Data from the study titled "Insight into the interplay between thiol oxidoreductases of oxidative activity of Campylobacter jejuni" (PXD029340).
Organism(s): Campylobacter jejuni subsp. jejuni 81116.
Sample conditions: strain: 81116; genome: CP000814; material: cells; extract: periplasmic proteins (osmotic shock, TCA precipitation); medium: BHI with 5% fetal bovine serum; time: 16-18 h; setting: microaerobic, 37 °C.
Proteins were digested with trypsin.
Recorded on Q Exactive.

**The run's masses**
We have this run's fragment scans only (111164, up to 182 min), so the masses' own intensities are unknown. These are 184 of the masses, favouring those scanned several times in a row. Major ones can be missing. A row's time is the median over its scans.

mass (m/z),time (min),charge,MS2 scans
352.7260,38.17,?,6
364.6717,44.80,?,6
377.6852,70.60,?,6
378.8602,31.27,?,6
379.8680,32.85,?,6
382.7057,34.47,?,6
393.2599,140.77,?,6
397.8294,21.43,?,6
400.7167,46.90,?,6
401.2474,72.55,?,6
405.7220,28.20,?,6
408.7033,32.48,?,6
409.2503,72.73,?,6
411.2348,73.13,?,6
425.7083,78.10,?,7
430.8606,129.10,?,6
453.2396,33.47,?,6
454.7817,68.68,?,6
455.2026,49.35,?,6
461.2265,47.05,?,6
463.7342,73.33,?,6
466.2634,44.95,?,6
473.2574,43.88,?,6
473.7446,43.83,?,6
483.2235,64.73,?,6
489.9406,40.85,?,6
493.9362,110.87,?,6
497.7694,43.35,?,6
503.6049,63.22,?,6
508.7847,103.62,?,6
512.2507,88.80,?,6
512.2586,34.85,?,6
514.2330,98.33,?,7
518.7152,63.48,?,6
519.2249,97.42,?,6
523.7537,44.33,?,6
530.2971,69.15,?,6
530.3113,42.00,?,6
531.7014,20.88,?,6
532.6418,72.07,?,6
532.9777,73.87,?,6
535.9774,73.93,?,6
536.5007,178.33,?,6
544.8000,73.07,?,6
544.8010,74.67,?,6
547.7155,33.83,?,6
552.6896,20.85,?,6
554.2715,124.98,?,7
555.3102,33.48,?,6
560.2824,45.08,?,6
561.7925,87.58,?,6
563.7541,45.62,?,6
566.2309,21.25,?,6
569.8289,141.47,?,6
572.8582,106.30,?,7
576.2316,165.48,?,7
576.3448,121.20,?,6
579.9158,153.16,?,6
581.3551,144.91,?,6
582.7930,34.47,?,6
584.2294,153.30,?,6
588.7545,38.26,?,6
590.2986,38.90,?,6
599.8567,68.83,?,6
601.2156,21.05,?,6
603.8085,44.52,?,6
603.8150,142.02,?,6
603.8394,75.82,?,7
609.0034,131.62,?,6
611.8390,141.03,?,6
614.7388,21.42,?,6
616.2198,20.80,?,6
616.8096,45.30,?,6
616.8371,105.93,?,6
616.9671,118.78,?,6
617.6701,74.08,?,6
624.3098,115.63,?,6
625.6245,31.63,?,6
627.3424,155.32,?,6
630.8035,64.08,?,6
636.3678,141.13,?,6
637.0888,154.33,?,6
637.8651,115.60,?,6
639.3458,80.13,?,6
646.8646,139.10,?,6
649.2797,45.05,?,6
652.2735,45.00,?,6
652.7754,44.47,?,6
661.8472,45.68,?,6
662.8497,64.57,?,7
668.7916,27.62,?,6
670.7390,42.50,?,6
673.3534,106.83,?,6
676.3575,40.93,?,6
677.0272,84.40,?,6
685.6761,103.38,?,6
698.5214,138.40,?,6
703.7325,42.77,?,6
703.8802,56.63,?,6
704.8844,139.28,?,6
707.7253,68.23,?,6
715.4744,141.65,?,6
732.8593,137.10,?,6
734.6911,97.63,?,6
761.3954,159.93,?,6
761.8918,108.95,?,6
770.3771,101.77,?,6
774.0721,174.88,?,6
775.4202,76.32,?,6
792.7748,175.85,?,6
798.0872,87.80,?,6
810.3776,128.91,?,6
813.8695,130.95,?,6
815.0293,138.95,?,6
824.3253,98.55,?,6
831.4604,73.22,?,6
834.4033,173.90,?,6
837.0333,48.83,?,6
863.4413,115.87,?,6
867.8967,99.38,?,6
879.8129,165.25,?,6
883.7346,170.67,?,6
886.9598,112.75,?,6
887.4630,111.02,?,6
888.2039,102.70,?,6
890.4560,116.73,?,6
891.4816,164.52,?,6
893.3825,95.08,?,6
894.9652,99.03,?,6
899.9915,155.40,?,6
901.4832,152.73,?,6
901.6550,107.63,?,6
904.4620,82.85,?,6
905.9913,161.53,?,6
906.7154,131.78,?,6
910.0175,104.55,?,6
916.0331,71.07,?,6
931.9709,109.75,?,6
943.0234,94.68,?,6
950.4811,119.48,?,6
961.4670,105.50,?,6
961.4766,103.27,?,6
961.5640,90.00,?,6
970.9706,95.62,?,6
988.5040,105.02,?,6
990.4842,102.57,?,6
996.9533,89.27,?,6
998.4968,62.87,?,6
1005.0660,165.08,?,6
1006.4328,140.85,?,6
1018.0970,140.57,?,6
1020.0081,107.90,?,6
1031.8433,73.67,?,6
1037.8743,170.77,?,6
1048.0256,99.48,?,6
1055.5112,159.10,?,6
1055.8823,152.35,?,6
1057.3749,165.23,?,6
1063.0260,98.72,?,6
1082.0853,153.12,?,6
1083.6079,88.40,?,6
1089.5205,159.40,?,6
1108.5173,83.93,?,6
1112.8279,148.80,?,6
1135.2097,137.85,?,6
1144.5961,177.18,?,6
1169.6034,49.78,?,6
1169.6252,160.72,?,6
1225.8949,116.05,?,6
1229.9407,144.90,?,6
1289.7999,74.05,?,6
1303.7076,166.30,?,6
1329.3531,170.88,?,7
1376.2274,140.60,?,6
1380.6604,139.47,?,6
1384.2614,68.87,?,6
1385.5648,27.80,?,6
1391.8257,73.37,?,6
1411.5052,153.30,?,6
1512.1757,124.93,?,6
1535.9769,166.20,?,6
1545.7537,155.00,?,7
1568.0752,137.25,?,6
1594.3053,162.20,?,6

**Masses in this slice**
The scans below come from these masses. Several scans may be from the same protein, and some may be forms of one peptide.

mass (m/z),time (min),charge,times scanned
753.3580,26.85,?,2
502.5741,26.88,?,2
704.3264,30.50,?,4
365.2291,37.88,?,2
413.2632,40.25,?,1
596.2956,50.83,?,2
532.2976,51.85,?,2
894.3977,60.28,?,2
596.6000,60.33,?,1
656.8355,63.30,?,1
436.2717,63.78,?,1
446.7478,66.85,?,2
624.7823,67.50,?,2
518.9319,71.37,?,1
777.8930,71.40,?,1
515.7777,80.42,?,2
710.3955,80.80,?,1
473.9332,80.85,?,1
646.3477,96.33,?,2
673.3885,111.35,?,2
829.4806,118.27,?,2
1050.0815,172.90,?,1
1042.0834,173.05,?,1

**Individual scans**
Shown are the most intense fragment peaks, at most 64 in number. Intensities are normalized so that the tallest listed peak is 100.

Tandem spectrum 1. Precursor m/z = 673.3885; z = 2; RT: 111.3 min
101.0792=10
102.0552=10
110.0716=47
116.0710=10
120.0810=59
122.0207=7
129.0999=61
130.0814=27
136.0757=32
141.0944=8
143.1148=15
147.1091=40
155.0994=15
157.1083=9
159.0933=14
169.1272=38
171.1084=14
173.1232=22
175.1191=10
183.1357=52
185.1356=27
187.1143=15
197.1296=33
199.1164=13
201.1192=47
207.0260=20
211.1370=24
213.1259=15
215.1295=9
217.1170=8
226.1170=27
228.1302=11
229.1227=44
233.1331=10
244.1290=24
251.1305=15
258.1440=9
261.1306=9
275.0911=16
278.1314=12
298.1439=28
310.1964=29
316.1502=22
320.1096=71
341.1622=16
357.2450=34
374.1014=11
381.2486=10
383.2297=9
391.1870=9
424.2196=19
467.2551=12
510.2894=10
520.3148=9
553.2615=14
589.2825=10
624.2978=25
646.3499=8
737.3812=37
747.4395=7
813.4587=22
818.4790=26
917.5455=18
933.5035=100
Peptide: LDSLVALNYPIK
How sure: high
Source protein: Lipoprotein (BOI95_08590, A0A5T0H6X4)
Marked peaks: 136.0757 [Imm-Y], 229.1227 [b2], 298.1439 [b3-H2O], 316.1502 [b3], 357.2450 [y3], 510.2894 [b5-H2O], 520.3148 [y4], 747.4395 [y6], 818.4790 [y7], 917.5455 [y8]

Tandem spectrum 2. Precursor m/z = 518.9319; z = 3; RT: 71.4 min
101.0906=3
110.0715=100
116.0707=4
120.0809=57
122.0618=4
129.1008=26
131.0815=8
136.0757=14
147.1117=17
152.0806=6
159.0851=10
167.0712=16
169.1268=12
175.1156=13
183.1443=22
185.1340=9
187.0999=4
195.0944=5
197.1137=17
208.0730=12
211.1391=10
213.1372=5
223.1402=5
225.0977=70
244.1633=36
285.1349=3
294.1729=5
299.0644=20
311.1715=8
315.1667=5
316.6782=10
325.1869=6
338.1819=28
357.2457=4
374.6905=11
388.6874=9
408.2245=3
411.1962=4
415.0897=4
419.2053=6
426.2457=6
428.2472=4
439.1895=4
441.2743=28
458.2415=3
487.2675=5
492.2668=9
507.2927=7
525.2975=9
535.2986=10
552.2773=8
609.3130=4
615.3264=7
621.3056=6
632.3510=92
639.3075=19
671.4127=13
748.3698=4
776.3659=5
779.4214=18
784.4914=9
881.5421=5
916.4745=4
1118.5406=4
Peptide: SHIVSDHFPVNFR
How sure: high
Source protein: Cytolethal distending toxin B (cdtB, Q5F1K5)
Marked peaks: 110.0715 [Imm-H], 120.0809 [Imm-F], 175.1156 [y1], 225.0977 [b2], 285.1349 [int HF], 311.1715 [int PVN], 316.6782 [y5^2], 338.1819 [b3], 388.6874 [b7^2], 419.2053 [y3-NH3], 439.1895 [int VSDH], 458.2415 [int FPVN], 535.2986 [y4], 609.3130 [y10^2], 615.3264 [y5-NH3], 621.3056 [b6-H2O], 632.3510 [y5], 639.3075 [b6], 748.3698 [a7], 776.3659 [b7], 779.4214 [y6], 916.4745 [y7], 1118.5406 [y9]

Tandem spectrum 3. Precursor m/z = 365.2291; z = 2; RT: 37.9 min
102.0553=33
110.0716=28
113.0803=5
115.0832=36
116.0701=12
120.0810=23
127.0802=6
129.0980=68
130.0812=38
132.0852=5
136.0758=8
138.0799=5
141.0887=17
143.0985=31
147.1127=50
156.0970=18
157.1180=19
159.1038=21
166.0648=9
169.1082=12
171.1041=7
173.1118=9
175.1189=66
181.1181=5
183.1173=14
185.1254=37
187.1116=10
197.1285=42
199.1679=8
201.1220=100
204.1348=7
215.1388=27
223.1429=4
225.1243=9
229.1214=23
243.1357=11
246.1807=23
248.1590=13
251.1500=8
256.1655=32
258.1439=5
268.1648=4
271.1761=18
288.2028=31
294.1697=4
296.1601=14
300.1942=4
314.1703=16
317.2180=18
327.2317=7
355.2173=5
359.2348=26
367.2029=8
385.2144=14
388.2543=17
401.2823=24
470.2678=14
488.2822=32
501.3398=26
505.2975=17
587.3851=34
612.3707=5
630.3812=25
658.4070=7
Peptide: VELAAVK
How sure: high
Source protein: Adenylosuccinate lyase (E7N71_08020, A0A5T1DH80)
Marked peaks: 102.0553 [Imm-E], 147.1127 [y1], 201.1220 [a2], 246.1807 [y2], 256.1655 [int LAA], 296.1601 [int ELA-H2O], 300.1942 [y3-NH3], 314.1703 [int ELA], 317.2180 [y3], 388.2543 [y4], 501.3398 [y5], 612.3707 [y6-H2O], 630.3812 [y6]

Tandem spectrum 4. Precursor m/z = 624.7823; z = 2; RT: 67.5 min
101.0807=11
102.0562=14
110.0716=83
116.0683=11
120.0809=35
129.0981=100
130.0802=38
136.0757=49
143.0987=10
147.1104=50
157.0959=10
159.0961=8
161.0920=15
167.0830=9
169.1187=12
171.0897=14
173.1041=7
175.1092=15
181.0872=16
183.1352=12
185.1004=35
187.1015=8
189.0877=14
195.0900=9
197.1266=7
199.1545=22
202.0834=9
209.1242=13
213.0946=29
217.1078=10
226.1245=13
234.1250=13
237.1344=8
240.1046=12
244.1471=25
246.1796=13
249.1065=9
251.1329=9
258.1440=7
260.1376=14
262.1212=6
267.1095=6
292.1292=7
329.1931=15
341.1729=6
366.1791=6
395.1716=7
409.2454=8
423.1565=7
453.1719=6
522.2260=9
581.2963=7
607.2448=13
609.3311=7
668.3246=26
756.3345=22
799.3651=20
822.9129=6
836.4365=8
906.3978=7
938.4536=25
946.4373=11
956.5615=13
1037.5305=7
Peptide: TSNFMSGDYVK
How sure: high
Source protein: Lipoprotein (BOI95_08590, A0A5T0H6X4)
Marked peaks: 120.0809 [Imm-F], 136.0757 [Imm-Y], 147.1104 [y1], 161.0920 [a2], 189.0877 [b2], 246.1796 [y2], 409.2454 [y3], 522.2260 [y9-NH3^2], 581.2963 [y5], 668.3246 [y6], 799.3651 [y7], 946.4373 [y8]

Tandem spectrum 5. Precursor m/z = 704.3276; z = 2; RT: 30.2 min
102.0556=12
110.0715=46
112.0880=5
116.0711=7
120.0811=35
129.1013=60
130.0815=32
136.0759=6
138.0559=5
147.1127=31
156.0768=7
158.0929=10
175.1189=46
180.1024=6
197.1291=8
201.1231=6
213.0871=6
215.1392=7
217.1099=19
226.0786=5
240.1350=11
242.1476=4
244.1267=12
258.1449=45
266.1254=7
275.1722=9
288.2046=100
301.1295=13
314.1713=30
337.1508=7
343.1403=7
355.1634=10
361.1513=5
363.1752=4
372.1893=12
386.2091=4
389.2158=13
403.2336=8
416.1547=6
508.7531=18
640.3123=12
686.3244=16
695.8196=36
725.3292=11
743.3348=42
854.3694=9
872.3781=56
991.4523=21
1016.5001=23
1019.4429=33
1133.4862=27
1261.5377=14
Peptide: ELRDNDEFNQK
How sure: fairly high
Source protein: Penicillin-binding protein activator LpoB (AJY60_08395, A0AB36FZW6)
Marked peaks: 102.0556 [a1], 112.0880 [Imm-R-NH3], 120.0811 [Imm-F], 129.1013 [y1-H2O], 147.1127 [y1], 215.1392 [a2], 258.1449 [y2-NH3], 275.1722 [y2], 372.1893 [y3-NH3], 389.2158 [y3], 695.8196 [precursor-NH3^2], 725.3292 [b6-H2O], 743.3348 [b6], 854.3694 [b7-H2O], 872.3781 [b7], 991.4523 [a8], 1019.4429 [b8], 1133.4862 [b9], 1261.5377 [b10]

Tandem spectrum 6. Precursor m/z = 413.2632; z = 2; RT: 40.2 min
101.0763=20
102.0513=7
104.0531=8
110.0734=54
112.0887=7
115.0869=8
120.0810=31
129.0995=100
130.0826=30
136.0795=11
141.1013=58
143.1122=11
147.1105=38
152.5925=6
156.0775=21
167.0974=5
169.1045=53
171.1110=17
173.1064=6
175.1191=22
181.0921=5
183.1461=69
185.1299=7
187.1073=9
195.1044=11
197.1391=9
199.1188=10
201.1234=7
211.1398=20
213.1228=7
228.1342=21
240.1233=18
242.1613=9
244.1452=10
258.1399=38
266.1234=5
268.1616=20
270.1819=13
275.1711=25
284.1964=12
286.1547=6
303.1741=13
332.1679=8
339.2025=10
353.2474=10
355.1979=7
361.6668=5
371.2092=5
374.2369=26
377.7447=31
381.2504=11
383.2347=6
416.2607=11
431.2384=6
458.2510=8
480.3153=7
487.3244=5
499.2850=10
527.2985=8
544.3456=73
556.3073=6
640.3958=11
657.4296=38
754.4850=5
Peptide: APIGIVQK
How sure: high
Source protein: Putative beta-lactamase-inhibitor-like PepSY-like domain-containing protein (E7S49_00855, A0A5T1IL06)
Marked peaks: 141.1013 [a2], 147.1105 [y1], 270.1819 [int GIV], 275.1711 [y2], 284.1964 [int IGI], 339.2025 [b4], 374.2369 [y3], 377.7447 [y7^2], 381.2504 [int PIGI], 480.3153 [int PIGIV], 487.3244 [y4], 544.3456 [y5], 657.4296 [y6], 754.4850 [y7]

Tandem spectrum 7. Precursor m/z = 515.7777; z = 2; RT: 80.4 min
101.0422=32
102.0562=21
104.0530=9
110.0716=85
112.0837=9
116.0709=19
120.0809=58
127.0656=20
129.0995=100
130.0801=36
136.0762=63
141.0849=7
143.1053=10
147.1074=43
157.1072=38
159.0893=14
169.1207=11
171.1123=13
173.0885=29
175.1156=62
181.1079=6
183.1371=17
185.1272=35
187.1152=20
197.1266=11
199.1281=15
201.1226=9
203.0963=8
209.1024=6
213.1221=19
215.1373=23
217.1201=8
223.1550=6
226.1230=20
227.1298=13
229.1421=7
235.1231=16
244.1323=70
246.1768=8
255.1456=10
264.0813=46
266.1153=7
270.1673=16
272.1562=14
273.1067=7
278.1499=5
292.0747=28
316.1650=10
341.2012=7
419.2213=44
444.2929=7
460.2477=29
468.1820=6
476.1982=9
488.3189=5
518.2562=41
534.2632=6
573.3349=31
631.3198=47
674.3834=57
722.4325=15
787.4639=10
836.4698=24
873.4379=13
Peptide: GDALTLGLDR
How sure: medium
Source protein: Penicillin-binding protein activator LpoB (AJY60_08395, A0AB36FZW6), if the peptide is right
Marked peaks: 157.1072 [y1-H2O], 175.1156 [y1], 460.2477 [y4], 573.3349 [y5], 674.3834 [y6], 787.4639 [y7]

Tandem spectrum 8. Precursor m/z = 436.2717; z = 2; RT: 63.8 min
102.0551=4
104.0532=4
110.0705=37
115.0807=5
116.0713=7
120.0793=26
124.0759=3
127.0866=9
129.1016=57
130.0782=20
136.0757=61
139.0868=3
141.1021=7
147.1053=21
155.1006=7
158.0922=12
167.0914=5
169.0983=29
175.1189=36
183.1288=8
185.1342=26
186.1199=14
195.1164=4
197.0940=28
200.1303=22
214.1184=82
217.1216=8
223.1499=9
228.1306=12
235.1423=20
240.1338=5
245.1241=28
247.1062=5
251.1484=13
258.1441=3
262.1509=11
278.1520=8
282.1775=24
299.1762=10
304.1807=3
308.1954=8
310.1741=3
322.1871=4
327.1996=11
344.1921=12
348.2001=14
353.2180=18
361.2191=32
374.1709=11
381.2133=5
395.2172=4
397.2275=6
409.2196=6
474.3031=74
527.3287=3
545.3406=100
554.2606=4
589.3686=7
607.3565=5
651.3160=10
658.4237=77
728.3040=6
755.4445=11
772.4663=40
Peptide: VNLAIVSR
How sure: high
Source protein: Cytolethal distending toxin B (cdtB, Q5F1K5)
Marked peaks: 158.0922 [y1-NH3], 175.1189 [y1], 197.0940 [b2-NH3], 214.1184 [b2], 245.1241 [y2-NH3], 262.1509 [y2], 310.1741 [b3-NH3], 327.1996 [b3], 344.1921 [y3-NH3], 361.2191 [y3], 381.2133 [b4-NH3], 474.3031 [y4], 527.3287 [y5-H2O], 545.3406 [y5], 658.4237 [y6], 755.4445 [y7-NH3], 772.4663 [y7]

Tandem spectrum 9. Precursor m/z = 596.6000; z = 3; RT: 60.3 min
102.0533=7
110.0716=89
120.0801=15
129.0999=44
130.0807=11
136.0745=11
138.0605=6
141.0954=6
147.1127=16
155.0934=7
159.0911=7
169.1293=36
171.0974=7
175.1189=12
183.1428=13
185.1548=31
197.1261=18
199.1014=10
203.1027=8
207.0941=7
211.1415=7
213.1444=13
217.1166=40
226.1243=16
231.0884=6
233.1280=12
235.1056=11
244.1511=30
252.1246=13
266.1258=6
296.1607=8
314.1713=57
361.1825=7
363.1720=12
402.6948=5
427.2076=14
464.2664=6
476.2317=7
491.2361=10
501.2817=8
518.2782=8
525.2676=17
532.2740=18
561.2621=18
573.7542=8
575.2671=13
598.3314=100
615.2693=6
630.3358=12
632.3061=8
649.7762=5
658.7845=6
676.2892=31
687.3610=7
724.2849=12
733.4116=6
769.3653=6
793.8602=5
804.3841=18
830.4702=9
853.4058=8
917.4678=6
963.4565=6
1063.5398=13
Peptide: HNELDDM(+15.99)IKDAEEGR
How sure: high
Source protein: DUF465 domain-containing protein (BGL21_02945, A0A5T0QBM4)
Marked peaks: 102.0533 [Imm-E], 110.0716 [Imm-H], 175.1189 [y1], 361.1825 [y3], 402.6948 [y7^2], 561.2621 [y5], 575.2671 [precursor-CH4SO^3], 676.2892 [y6], 724.2849 [b6], 804.3841 [y7], 917.4678 [y8]

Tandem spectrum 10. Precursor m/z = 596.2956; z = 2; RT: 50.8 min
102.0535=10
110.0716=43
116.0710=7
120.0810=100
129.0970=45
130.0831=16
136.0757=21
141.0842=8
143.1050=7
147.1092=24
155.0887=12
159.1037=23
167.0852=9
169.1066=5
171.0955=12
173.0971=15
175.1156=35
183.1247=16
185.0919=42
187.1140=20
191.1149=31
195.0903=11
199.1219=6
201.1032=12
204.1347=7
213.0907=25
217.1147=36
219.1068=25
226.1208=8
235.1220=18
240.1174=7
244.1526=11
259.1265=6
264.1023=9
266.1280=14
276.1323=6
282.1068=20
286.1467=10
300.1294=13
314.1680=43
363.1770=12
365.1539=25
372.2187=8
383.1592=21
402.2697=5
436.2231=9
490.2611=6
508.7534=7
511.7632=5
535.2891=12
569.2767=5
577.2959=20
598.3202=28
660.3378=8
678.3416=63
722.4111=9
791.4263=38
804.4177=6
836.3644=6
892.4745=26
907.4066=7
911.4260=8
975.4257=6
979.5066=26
Peptide: DPSTITSTVDR
How sure: high
Source protein: Cytolethal distending toxin B (cdtB, Q5F1K5)
Marked peaks: 185.0919 [a2], 213.0907 [b2], 282.1068 [b3-H2O], 383.1592 [b4-H2O], 490.2611 [y4], 577.2959 [y5], 660.3378 [y6-H2O], 678.3416 [y6], 791.4263 [y7], 892.4745 [y8], 979.5066 [y9]

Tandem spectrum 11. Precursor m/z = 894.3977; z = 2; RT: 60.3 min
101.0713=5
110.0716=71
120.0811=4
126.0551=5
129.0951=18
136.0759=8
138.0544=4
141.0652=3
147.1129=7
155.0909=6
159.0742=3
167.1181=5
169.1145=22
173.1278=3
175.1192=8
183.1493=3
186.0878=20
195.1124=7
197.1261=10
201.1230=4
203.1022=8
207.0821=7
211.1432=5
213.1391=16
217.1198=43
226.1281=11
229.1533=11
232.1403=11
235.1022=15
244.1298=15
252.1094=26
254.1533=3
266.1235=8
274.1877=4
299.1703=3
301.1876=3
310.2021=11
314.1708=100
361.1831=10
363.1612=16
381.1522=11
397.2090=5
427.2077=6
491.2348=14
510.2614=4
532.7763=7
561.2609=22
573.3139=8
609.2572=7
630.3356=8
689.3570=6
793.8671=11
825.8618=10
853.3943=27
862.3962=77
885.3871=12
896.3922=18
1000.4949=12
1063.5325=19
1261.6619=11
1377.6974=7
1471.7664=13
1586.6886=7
The same neutral mass as scan 9, at another charge and at about the same time. The peaks in common include scan 9's y1, y3 and y5.
Peptide: HNELDDM(+15.99)IKDAEEGR
How sure: high
Source protein: DUF465 domain-containing protein (BGL21_02945, A0A5T0QBM4)
Marked peaks: 110.0716 [Imm-H], 175.1192 [y1], 232.1403 [y2], 252.1094 [b2], 361.1831 [y3], 381.1522 [b3], 561.2609 [y5], 609.2572 [b5], 793.8671 [y14-CH4SO^2], 825.8618 [y14^2], 862.3962 [precursor-CH4SO^2], 885.3871 [precursor-H2O^2]

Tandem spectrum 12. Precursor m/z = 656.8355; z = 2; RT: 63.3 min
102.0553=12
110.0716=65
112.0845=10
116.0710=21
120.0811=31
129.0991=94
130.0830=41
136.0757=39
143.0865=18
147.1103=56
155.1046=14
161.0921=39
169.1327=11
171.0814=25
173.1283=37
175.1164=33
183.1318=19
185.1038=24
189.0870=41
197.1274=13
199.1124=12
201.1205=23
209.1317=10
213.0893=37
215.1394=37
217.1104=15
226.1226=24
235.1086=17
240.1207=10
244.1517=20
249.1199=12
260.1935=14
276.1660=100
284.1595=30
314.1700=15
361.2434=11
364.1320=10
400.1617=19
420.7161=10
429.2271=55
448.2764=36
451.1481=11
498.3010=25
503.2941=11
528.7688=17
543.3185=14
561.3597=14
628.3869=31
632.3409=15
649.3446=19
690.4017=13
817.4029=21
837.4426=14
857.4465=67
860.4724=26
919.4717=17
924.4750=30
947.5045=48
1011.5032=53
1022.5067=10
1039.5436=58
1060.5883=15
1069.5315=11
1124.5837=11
Peptide: TSLSSM(+15.99)EISTLK
How sure: high
Source protein: DUF465 domain-containing protein (BGL21_02945, A0A5T0QBM4)
Marked peaks: 102.0553 [Imm-E], 147.1103 [y1], 161.0921 [a2], 189.0870 [b2], 260.1935 [y2], 284.1595 [b3-H2O], 361.2434 [y3], 448.2764 [y4], 451.1481 [int SSM(+15.99)E], 561.3597 [y5], 690.4017 [y6], 837.4426 [y7], 860.4724 [y8-CH4SO], 924.4750 [y8], 947.5045 [y9-CH4SO], 1011.5032 [y9], 1060.5883 [y10-CH4SO], 1124.5837 [y10]

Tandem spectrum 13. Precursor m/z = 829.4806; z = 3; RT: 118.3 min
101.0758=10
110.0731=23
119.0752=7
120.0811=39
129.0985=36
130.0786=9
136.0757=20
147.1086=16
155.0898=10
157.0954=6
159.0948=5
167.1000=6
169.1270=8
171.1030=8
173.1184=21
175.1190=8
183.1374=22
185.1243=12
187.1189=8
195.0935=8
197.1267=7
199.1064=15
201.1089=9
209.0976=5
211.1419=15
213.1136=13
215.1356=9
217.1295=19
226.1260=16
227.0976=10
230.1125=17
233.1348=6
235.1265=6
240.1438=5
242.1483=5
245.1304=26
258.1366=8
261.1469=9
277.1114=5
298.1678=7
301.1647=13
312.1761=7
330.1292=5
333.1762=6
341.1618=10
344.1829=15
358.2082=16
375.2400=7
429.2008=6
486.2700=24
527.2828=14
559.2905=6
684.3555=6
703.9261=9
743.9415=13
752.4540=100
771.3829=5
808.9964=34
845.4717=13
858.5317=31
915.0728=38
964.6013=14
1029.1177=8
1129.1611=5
Peptide: TQAEEVIVLPPPTTVSRPIIGIR
How sure: fairly high
Source protein: Cytolethal distending toxin B (cdtB, Q5F1K5)
Marked peaks: 173.1184 [y3^2], 175.1190 [y1], 230.1125 [b2], 330.1292 [int AEE], 429.2008 [int AEEV], 703.9261 [y13^2], 743.9415 [y14-NH3^2], 752.4540 [y14^2], 771.3829 [b7], 808.9964 [y15^2], 858.5317 [y16^2], 915.0728 [y17^2], 964.6013 [y18^2], 1029.1177 [y19^2], 1129.1611 [y21^2]

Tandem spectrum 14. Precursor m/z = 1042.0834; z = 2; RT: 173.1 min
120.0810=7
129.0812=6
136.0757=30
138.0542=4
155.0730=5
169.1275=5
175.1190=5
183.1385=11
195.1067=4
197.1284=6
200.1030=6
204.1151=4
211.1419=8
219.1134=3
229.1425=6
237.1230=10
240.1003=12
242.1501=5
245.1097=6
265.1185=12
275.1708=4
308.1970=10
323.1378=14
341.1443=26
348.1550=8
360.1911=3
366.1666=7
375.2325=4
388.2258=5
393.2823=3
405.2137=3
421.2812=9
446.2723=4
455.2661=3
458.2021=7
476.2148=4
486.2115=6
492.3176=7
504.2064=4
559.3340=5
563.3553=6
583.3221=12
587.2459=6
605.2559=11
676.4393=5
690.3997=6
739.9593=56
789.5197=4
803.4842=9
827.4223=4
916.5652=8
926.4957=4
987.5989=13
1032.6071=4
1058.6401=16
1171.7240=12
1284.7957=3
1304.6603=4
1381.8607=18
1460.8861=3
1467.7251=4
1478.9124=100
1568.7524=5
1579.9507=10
Peptide: (-17.03)-QQTYTPPLLAAILMLASLR
How sure: high
Source protein: Cytolethal distending toxin B (cdtB, Q5F1K5)
Marked peaks: 136.0757 [Imm-Y], 175.1190 [y1], 211.1419 [int PL], 237.1230 [int TY-CO], 240.1003 [b2], 265.1185 [int TY], 308.1970 [int PPL], 323.1378 [b3-H2O], 341.1443 [b3], 348.1550 [int TYT-H2O], 366.1666 [int TYT], 375.2325 [y3], 421.2812 [int PPLL], 446.2723 [y4], 476.2148 [a4], 492.3176 [int PPLLA], 504.2064 [b4], 563.3553 [int PPLLAA], 587.2459 [b5-H2O], 605.2559 [b5], 690.3997 [y6], 739.9593 [y14^2], 803.4842 [y7], 916.5652 [y8], 987.5989 [y9], 1058.6401 [y10], 1171.7240 [y11], 1284.7957 [y12], 1381.8607 [y13], 1460.8861 [y14-H2O], 1478.9124 [y14], 1579.9507 [y15]

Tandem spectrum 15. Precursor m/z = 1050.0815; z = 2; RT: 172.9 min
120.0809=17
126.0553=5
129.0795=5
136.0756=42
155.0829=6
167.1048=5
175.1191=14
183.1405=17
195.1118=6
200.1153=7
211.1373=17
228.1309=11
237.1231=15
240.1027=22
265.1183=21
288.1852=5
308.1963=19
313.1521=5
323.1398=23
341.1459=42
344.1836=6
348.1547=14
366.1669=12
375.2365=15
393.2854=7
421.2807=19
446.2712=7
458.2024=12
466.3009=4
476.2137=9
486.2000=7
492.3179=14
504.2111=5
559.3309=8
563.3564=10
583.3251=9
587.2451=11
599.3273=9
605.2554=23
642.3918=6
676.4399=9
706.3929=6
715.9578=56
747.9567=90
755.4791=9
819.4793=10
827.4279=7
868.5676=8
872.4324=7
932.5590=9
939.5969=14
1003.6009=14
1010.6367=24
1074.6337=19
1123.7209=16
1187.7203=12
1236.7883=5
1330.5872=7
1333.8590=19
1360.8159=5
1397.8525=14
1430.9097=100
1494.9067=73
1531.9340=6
Compared with scan 14, this peptide measures about 16.00 Da heavier. Shared peaks include that scan's b3, b4, b5, y1, y3 and y4. Shifted by that mass: that scan's y6 to 706.3929, y7 to 819.4793, y8 to 932.5590, y9 to 1003.6009, y10 to 1074.6337.
Peptide: (-17.03)-QQTYTPPLLAAILM(+15.99)LASLR
How sure: high
Source protein: Cytolethal distending toxin B (cdtB, Q5F1K5)
Marked peaks: 136.0756 [Imm-Y], 175.1191 [y1], 195.1118 [int PP], 237.1231 [int TY-CO], 265.1183 [int TY], 308.1963 [int PPL], 313.1521 [a3], 323.1398 [b3-H2O], 341.1459 [b3], 348.1547 [int TYT-H2O], 366.1669 [int TYT], 375.2365 [y3], 421.2807 [int PPLL], 446.2712 [y4], 466.3009 [int PLLAA], 476.2137 [a4], 486.2000 [b4-H2O], 492.3179 [int PPLLA], 504.2111 [b4], 563.3564 [int PPLLAA], 587.2451 [b5-H2O], 605.2554 [b5], 642.3918 [y12-NH3^2], 706.3929 [y6], 715.9578 [y14-CH4SO^2], 747.9567 [y14^2], 755.4791 [y7-CH4SO], 819.4793 [y7], 868.5676 [y8-CH4SO], 932.5590 [y8], 939.5969 [y9-CH4SO], 1003.6009 [y9], 1010.6367 [y10-CH4SO], 1074.6337 [y10], 1123.7209 [y11-CH4SO], 1187.7203 [y11], 1333.8590 [y13-CH4SO], 1397.8525 [y13], 1430.9097 [y14-CH4SO], 1494.9067 [y14]

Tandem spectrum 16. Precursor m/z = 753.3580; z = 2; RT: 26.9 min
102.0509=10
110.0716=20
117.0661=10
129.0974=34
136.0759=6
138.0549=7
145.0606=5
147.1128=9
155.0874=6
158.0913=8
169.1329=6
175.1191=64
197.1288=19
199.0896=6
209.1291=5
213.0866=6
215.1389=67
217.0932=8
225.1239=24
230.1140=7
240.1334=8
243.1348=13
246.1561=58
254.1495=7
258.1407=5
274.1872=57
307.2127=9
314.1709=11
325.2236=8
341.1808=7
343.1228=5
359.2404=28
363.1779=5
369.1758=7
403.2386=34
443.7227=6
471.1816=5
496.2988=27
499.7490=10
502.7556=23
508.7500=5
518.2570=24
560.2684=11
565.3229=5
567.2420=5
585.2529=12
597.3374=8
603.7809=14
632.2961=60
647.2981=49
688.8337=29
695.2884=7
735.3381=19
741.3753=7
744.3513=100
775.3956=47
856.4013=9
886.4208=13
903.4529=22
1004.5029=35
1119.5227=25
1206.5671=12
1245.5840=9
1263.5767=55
Peptide: ELGSDTQKEDEVR
How sure: high
Source protein: Lon protease (lon, O69300)
Marked peaks: 117.0661 [int GS-CO], 145.0606 [int GS], 158.0913 [y1-NH3], 175.1191 [y1], 215.1389 [a2], 225.1239 [b2-H2O], 230.1140 [int TQ], 243.1348 [b2], 274.1872 [y2], 369.1758 [b4-H2O], 443.7227 [y7-NH3^2], 502.7556 [y8^2], 518.2570 [y4], 560.2684 [y9^2], 585.2529 [b6-H2O], 603.7809 [y10^2], 632.2961 [y11^2], 647.2981 [y5], 688.8337 [y12^2], 744.3513 [precursor-H2O^2], 775.3956 [y6], 886.4208 [y7-NH3], 903.4529 [y7], 1004.5029 [y8], 1119.5227 [y9], 1206.5671 [y10], 1245.5840 [y11-H2O], 1263.5767 [y11]

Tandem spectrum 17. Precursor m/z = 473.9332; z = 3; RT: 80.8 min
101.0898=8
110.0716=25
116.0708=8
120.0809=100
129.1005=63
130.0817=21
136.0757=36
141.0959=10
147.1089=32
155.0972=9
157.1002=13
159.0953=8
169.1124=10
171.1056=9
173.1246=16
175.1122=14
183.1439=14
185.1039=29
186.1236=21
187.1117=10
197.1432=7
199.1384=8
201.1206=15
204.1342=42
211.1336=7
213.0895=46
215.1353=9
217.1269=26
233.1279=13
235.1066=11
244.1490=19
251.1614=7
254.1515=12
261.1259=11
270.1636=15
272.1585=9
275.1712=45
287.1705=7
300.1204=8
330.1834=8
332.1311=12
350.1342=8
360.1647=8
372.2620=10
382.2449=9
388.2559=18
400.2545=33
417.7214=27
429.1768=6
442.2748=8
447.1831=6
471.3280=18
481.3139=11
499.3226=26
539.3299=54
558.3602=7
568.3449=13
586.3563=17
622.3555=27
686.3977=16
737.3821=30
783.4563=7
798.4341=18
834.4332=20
Peptide: KGTLVSPDFSLAGK
How sure: high
Source protein: Penicillin-binding protein activator LpoB (AJY60_08395, A0AB36FZW6)
Marked peaks: 120.0809 [Imm-F], 129.1005 [y1-H2O], 186.1236 [b2], 204.1342 [y2], 254.1515 [int GTL-H2O], 272.1585 [int GTL], 275.1712 [y3], 287.1705 [b3], 300.1204 [int SPD], 350.1342 [int DFS], 372.2620 [a4], 382.2449 [b4-H2O], 388.2559 [y4], 400.2545 [b4], 417.7214 [y8^2], 471.3280 [a5], 481.3139 [b5-H2O], 499.3226 [b5], 558.3602 [a6], 568.3449 [b6-H2O], 586.3563 [b6], 622.3555 [y6], 737.3821 [y7], 798.4341 [b8], 834.4332 [y8]

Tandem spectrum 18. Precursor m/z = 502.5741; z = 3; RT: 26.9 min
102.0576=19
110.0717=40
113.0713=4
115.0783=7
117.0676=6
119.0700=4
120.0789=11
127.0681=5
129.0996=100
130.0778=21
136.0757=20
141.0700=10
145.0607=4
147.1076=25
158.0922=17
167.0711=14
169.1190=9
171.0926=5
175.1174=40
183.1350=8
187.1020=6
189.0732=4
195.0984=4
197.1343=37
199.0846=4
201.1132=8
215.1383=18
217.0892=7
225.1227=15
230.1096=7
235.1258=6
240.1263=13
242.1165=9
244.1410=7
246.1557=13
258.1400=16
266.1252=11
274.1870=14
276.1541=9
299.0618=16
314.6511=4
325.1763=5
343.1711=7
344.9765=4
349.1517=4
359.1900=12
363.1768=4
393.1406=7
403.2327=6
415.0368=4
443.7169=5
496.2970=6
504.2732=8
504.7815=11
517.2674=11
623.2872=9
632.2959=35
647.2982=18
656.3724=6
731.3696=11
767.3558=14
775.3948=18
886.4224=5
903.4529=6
Same neutral mass as scan 16, at another charge and at about the same time. Recurring here: scan 16's y1, y2, y5, y6, y7 and y11^2.
Peptide: ELGSDTQKEDEVR
How sure: high
Source protein: Lon protease (lon, O69300)
Marked peaks: 158.0922 [y1-NH3], 175.1174 [y1], 215.1383 [a2], 225.1227 [b2-H2O], 274.1870 [y2], 403.2327 [y3], 443.7169 [y7-NH3^2], 623.2872 [y11-H2O^2], 632.2959 [y11^2], 647.2982 [y5], 775.3948 [y6], 886.4224 [y7-NH3], 903.4529 [y7]

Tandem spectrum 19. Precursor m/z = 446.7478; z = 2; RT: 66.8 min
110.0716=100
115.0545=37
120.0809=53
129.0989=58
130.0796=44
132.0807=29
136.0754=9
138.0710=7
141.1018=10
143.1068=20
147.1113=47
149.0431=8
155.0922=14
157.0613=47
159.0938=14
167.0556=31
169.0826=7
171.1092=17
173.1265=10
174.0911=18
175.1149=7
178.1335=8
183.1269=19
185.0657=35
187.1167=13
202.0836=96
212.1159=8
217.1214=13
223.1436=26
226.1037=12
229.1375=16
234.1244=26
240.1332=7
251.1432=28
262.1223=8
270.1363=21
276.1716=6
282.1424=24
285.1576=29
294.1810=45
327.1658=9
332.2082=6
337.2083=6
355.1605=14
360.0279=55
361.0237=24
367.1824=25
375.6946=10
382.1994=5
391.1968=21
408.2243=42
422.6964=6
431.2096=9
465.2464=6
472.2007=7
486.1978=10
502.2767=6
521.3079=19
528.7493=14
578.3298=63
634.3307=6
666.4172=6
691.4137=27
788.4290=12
Peptide: SNLGINFK
How sure: high
Source protein: Lipoprotein (BOI95_08590, A0A5T0H6X4)
Marked peaks: 120.0809 [Imm-F], 147.1113 [y1], 202.0836 [b2], 276.1716 [y2-H2O], 285.1576 [int NLG], 294.1810 [y2], 355.1605 [b4-NH3], 391.1968 [y3-NH3], 408.2243 [y3], 521.3079 [y4], 578.3298 [y5], 691.4137 [y6], 788.4290 [y7-NH3]

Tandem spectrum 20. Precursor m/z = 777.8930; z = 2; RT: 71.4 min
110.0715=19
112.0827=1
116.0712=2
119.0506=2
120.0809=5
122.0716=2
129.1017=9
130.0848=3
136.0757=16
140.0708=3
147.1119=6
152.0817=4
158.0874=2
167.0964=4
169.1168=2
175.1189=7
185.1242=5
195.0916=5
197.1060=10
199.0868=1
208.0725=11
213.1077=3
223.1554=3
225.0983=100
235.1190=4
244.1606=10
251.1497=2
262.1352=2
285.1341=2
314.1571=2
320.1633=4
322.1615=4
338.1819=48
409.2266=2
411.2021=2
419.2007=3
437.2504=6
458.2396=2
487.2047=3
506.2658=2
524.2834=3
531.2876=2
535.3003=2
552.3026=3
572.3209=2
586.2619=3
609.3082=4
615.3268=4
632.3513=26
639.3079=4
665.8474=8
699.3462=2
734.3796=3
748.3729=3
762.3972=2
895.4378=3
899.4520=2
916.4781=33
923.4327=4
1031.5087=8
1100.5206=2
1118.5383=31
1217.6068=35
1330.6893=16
The same neutral mass as scan 2, in a different charge state and at about the same time. The peaks in common include that scan's b3, b6, y1, y4, y5, y7, y9 and y10^2.
Peptide: SHIVSDHFPVNFR
How sure: high
Source protein: Cytolethal distending toxin B (cdtB, Q5F1K5)
Marked peaks: 110.0715 [Imm-H], 120.0809 [Imm-F], 175.1189 [y1], 197.1060 [a2], 223.1554 [int HI-CO], 225.0983 [b2], 251.1497 [int HI], 285.1341 [int HF], 338.1819 [b3], 419.2007 [y3-NH3], 437.2504 [b4], 458.2396 [int FPVN], 524.2834 [b5], 535.3003 [y4], 609.3082 [y10^2], 615.3268 [y5-NH3], 632.3513 [y5], 639.3079 [b6], 665.8474 [y11^2], 734.3796 [y12^2], 762.3972 [y6-NH3], 895.4378 [a8], 899.4520 [y7-NH3], 916.4781 [y7], 923.4327 [b8], 1031.5087 [y8], 1100.5206 [y9-H2O], 1118.5383 [y9], 1217.6068 [y10], 1330.6893 [y11]

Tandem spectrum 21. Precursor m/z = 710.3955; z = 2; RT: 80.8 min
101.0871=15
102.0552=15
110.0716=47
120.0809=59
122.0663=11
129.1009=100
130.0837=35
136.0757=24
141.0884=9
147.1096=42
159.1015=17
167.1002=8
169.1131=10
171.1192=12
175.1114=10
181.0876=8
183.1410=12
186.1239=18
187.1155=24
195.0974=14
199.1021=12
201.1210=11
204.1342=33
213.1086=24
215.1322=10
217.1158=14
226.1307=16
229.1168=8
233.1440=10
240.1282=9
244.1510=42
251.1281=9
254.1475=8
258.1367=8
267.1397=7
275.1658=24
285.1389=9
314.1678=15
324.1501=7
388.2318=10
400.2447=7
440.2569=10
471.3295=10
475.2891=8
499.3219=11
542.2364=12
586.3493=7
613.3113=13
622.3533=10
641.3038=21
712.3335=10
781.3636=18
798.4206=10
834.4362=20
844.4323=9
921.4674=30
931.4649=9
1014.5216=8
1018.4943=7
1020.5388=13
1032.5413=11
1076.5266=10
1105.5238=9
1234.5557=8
The same neutral mass as scan 17, in a different charge state and at about the same time. The peaks in common include scan 17's b2, b5, b6, b8, y2, y6 and y8.
Peptide: KGTLVSPDFSLAGK
How sure: high
Source protein: Penicillin-binding protein activator LpoB (AJY60_08395, A0AB36FZW6)
Marked peaks: 120.0809 [Imm-F], 129.1009 [y1-H2O], 130.0837 [y1-NH3], 186.1239 [b2], 204.1342 [y2], 471.3295 [a5], 475.2891 [y5], 499.3219 [b5], 586.3493 [b6], 622.3533 [y6], 798.4206 [b8], 834.4362 [y8], 921.4674 [y9], 1014.5216 [b10-H2O], 1020.5388 [y10], 1032.5413 [b10]

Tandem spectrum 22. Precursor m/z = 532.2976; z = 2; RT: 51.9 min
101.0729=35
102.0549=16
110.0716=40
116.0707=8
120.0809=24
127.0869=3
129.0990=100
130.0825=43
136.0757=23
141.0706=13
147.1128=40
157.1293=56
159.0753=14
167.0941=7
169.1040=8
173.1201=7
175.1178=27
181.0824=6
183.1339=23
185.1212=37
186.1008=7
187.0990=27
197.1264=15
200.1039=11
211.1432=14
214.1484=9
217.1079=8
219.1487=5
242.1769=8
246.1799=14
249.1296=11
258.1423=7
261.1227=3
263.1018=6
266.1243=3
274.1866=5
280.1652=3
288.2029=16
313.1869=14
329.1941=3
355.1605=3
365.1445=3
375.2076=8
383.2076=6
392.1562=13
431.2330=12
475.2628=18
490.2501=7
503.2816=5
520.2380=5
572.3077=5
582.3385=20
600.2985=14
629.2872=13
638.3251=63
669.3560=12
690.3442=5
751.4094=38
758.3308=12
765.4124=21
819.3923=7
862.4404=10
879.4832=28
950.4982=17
Peptide: IAQIYSNVR
How sure: high
Source protein: Putative peroxiredoxin bcp (F2N06_02980, A0A698FDM7)
Marked peaks: 136.0757 [Imm-Y], 175.1178 [y1], 274.1866 [y2], 313.1869 [b3], 365.1445 [int YSN], 431.2330 [y7-H2O^2], 475.2628 [y4], 572.3077 [b5-NH3], 638.3251 [y5], 751.4094 [y6], 862.4404 [y7-NH3], 950.4982 [y8]

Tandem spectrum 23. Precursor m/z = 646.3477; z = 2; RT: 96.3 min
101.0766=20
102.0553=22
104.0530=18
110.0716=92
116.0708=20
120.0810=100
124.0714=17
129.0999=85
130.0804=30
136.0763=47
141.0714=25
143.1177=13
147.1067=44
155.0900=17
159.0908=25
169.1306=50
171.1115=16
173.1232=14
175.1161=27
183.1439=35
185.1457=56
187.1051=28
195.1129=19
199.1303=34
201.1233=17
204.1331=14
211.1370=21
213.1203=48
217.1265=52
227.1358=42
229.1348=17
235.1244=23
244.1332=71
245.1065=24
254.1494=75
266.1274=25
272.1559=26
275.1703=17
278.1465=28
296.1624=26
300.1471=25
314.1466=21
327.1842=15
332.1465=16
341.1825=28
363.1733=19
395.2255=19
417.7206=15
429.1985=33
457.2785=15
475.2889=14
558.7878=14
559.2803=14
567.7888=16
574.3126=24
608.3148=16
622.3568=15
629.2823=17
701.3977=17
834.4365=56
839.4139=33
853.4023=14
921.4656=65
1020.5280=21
Compared with scan 21, the neutral mass is about 128.10 Da lighter. Shared peaks include scan 21's y2, y5, y6, y8, y9 and y10.
Peptide: GTLVSPDFSLAGK
How sure: high
Source protein: Penicillin-binding protein activator LpoB (AJY60_08395, A0AB36FZW6)
Marked peaks: 120.0810 [Imm-F], 187.1051 [y2-NH3], 204.1331 [y2], 254.1494 [b3-H2O], 272.1559 [b3], 275.1703 [y3], 417.7206 [y8^2], 457.2785 [y5-H2O], 475.2889 [y5], 622.3568 [y6], 834.4365 [y8], 921.4656 [y9], 1020.5280 [y10]

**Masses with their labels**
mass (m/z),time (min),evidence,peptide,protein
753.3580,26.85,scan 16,ELGSDTQKEDEVR,lon
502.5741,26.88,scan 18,ELGSDTQKEDEVR,lon
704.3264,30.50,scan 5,ELRDNDEFNQK,Penicillin-binding protein activator LpoB (A0AB36FZW6)
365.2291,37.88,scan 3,VELAAVK,Adenylosuccinate lyase (A0A5T1DH80)
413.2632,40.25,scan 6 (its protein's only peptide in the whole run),APIGIVQK,Putative beta-lactamase-inhibitor-like PepSY-like domain-containing protein (A0A5T1IL06) (rests on one peptide)
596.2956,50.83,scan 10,DPSTITSTVDR,cdtB
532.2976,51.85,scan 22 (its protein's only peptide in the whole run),IAQIYSNVR,Putative peroxiredoxin bcp (A0A698FDM7) (rests on one peptide)
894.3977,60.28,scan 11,HNELDDM(+15.99)IKDAEEGR,DUF465 domain-containing protein (A0A5T0QBM4)
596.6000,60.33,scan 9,HNELDDM(+15.99)IKDAEEGR,DUF465 domain-containing protein (A0A5T0QBM4)
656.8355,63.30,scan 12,TSLSSM(+15.99)EISTLK,DUF465 domain-containing protein (A0A5T0QBM4)
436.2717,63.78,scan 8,VNLAIVSR,cdtB
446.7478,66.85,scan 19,SNLGINFK,Lipoprotein (A0A5T0H6X4)
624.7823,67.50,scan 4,TSNFMSGDYVK,Lipoprotein (A0A5T0H6X4)
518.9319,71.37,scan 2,SHIVSDHFPVNFR,cdtB
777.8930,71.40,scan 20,SHIVSDHFPVNFR,cdtB
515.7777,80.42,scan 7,GDALTLGLDR (uncertain),"Penicillin-binding protein activator LpoB (A0AB36FZW6), if the peptide is right"
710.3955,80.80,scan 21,KGTLVSPDFSLAGK,Penicillin-binding protein activator LpoB (A0AB36FZW6)
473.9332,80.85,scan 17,KGTLVSPDFSLAGK,Penicillin-binding protein activator LpoB (A0AB36FZW6)
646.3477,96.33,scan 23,GTLVSPDFSLAGK,Penicillin-binding protein activator LpoB (A0AB36FZW6)
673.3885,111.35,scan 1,LDSLVALNYPIK,Lipoprotein (A0A5T0H6X4)
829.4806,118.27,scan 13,TQAEEVIVLPPPTTVSRPIIGIR,cdtB
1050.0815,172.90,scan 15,(-17.03)-QQTYTPPLLAAILM(+15.99)LASLR,cdtB
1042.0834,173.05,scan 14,(-17.03)-QQTYTPPLLAAILMLASLR,cdtB

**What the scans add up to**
- Scans 1, 4 and 19: 3 peptides of Lipoprotein (BOI95_08590, A0A5T0H6X4). These scans cover residues 126-144 and 167-178 of its 299 residues.
- Scans 2, 8, 10, 13, 14, 15 and 20: 5 peptides of Cytolethal distending toxin B (cdtB, Q5F1K5). These scans cover residues 112-142, 189-199 and 232-263 of its 265 residues.
- Scans 5, 17, 21 and 23: 3 peptides of Penicillin-binding protein activator LpoB (AJY60_08395, A0AB36FZW6). These scans cover residues 129-139 and 144-157 of its 207 residues. Scan 7 may belong here too.
- Scans 9, 11 and 12: 2 peptides of DUF465 domain-containing protein (BGL21_02945, A0A5T0QBM4). These scans cover residues 26-52 of its 71 residues.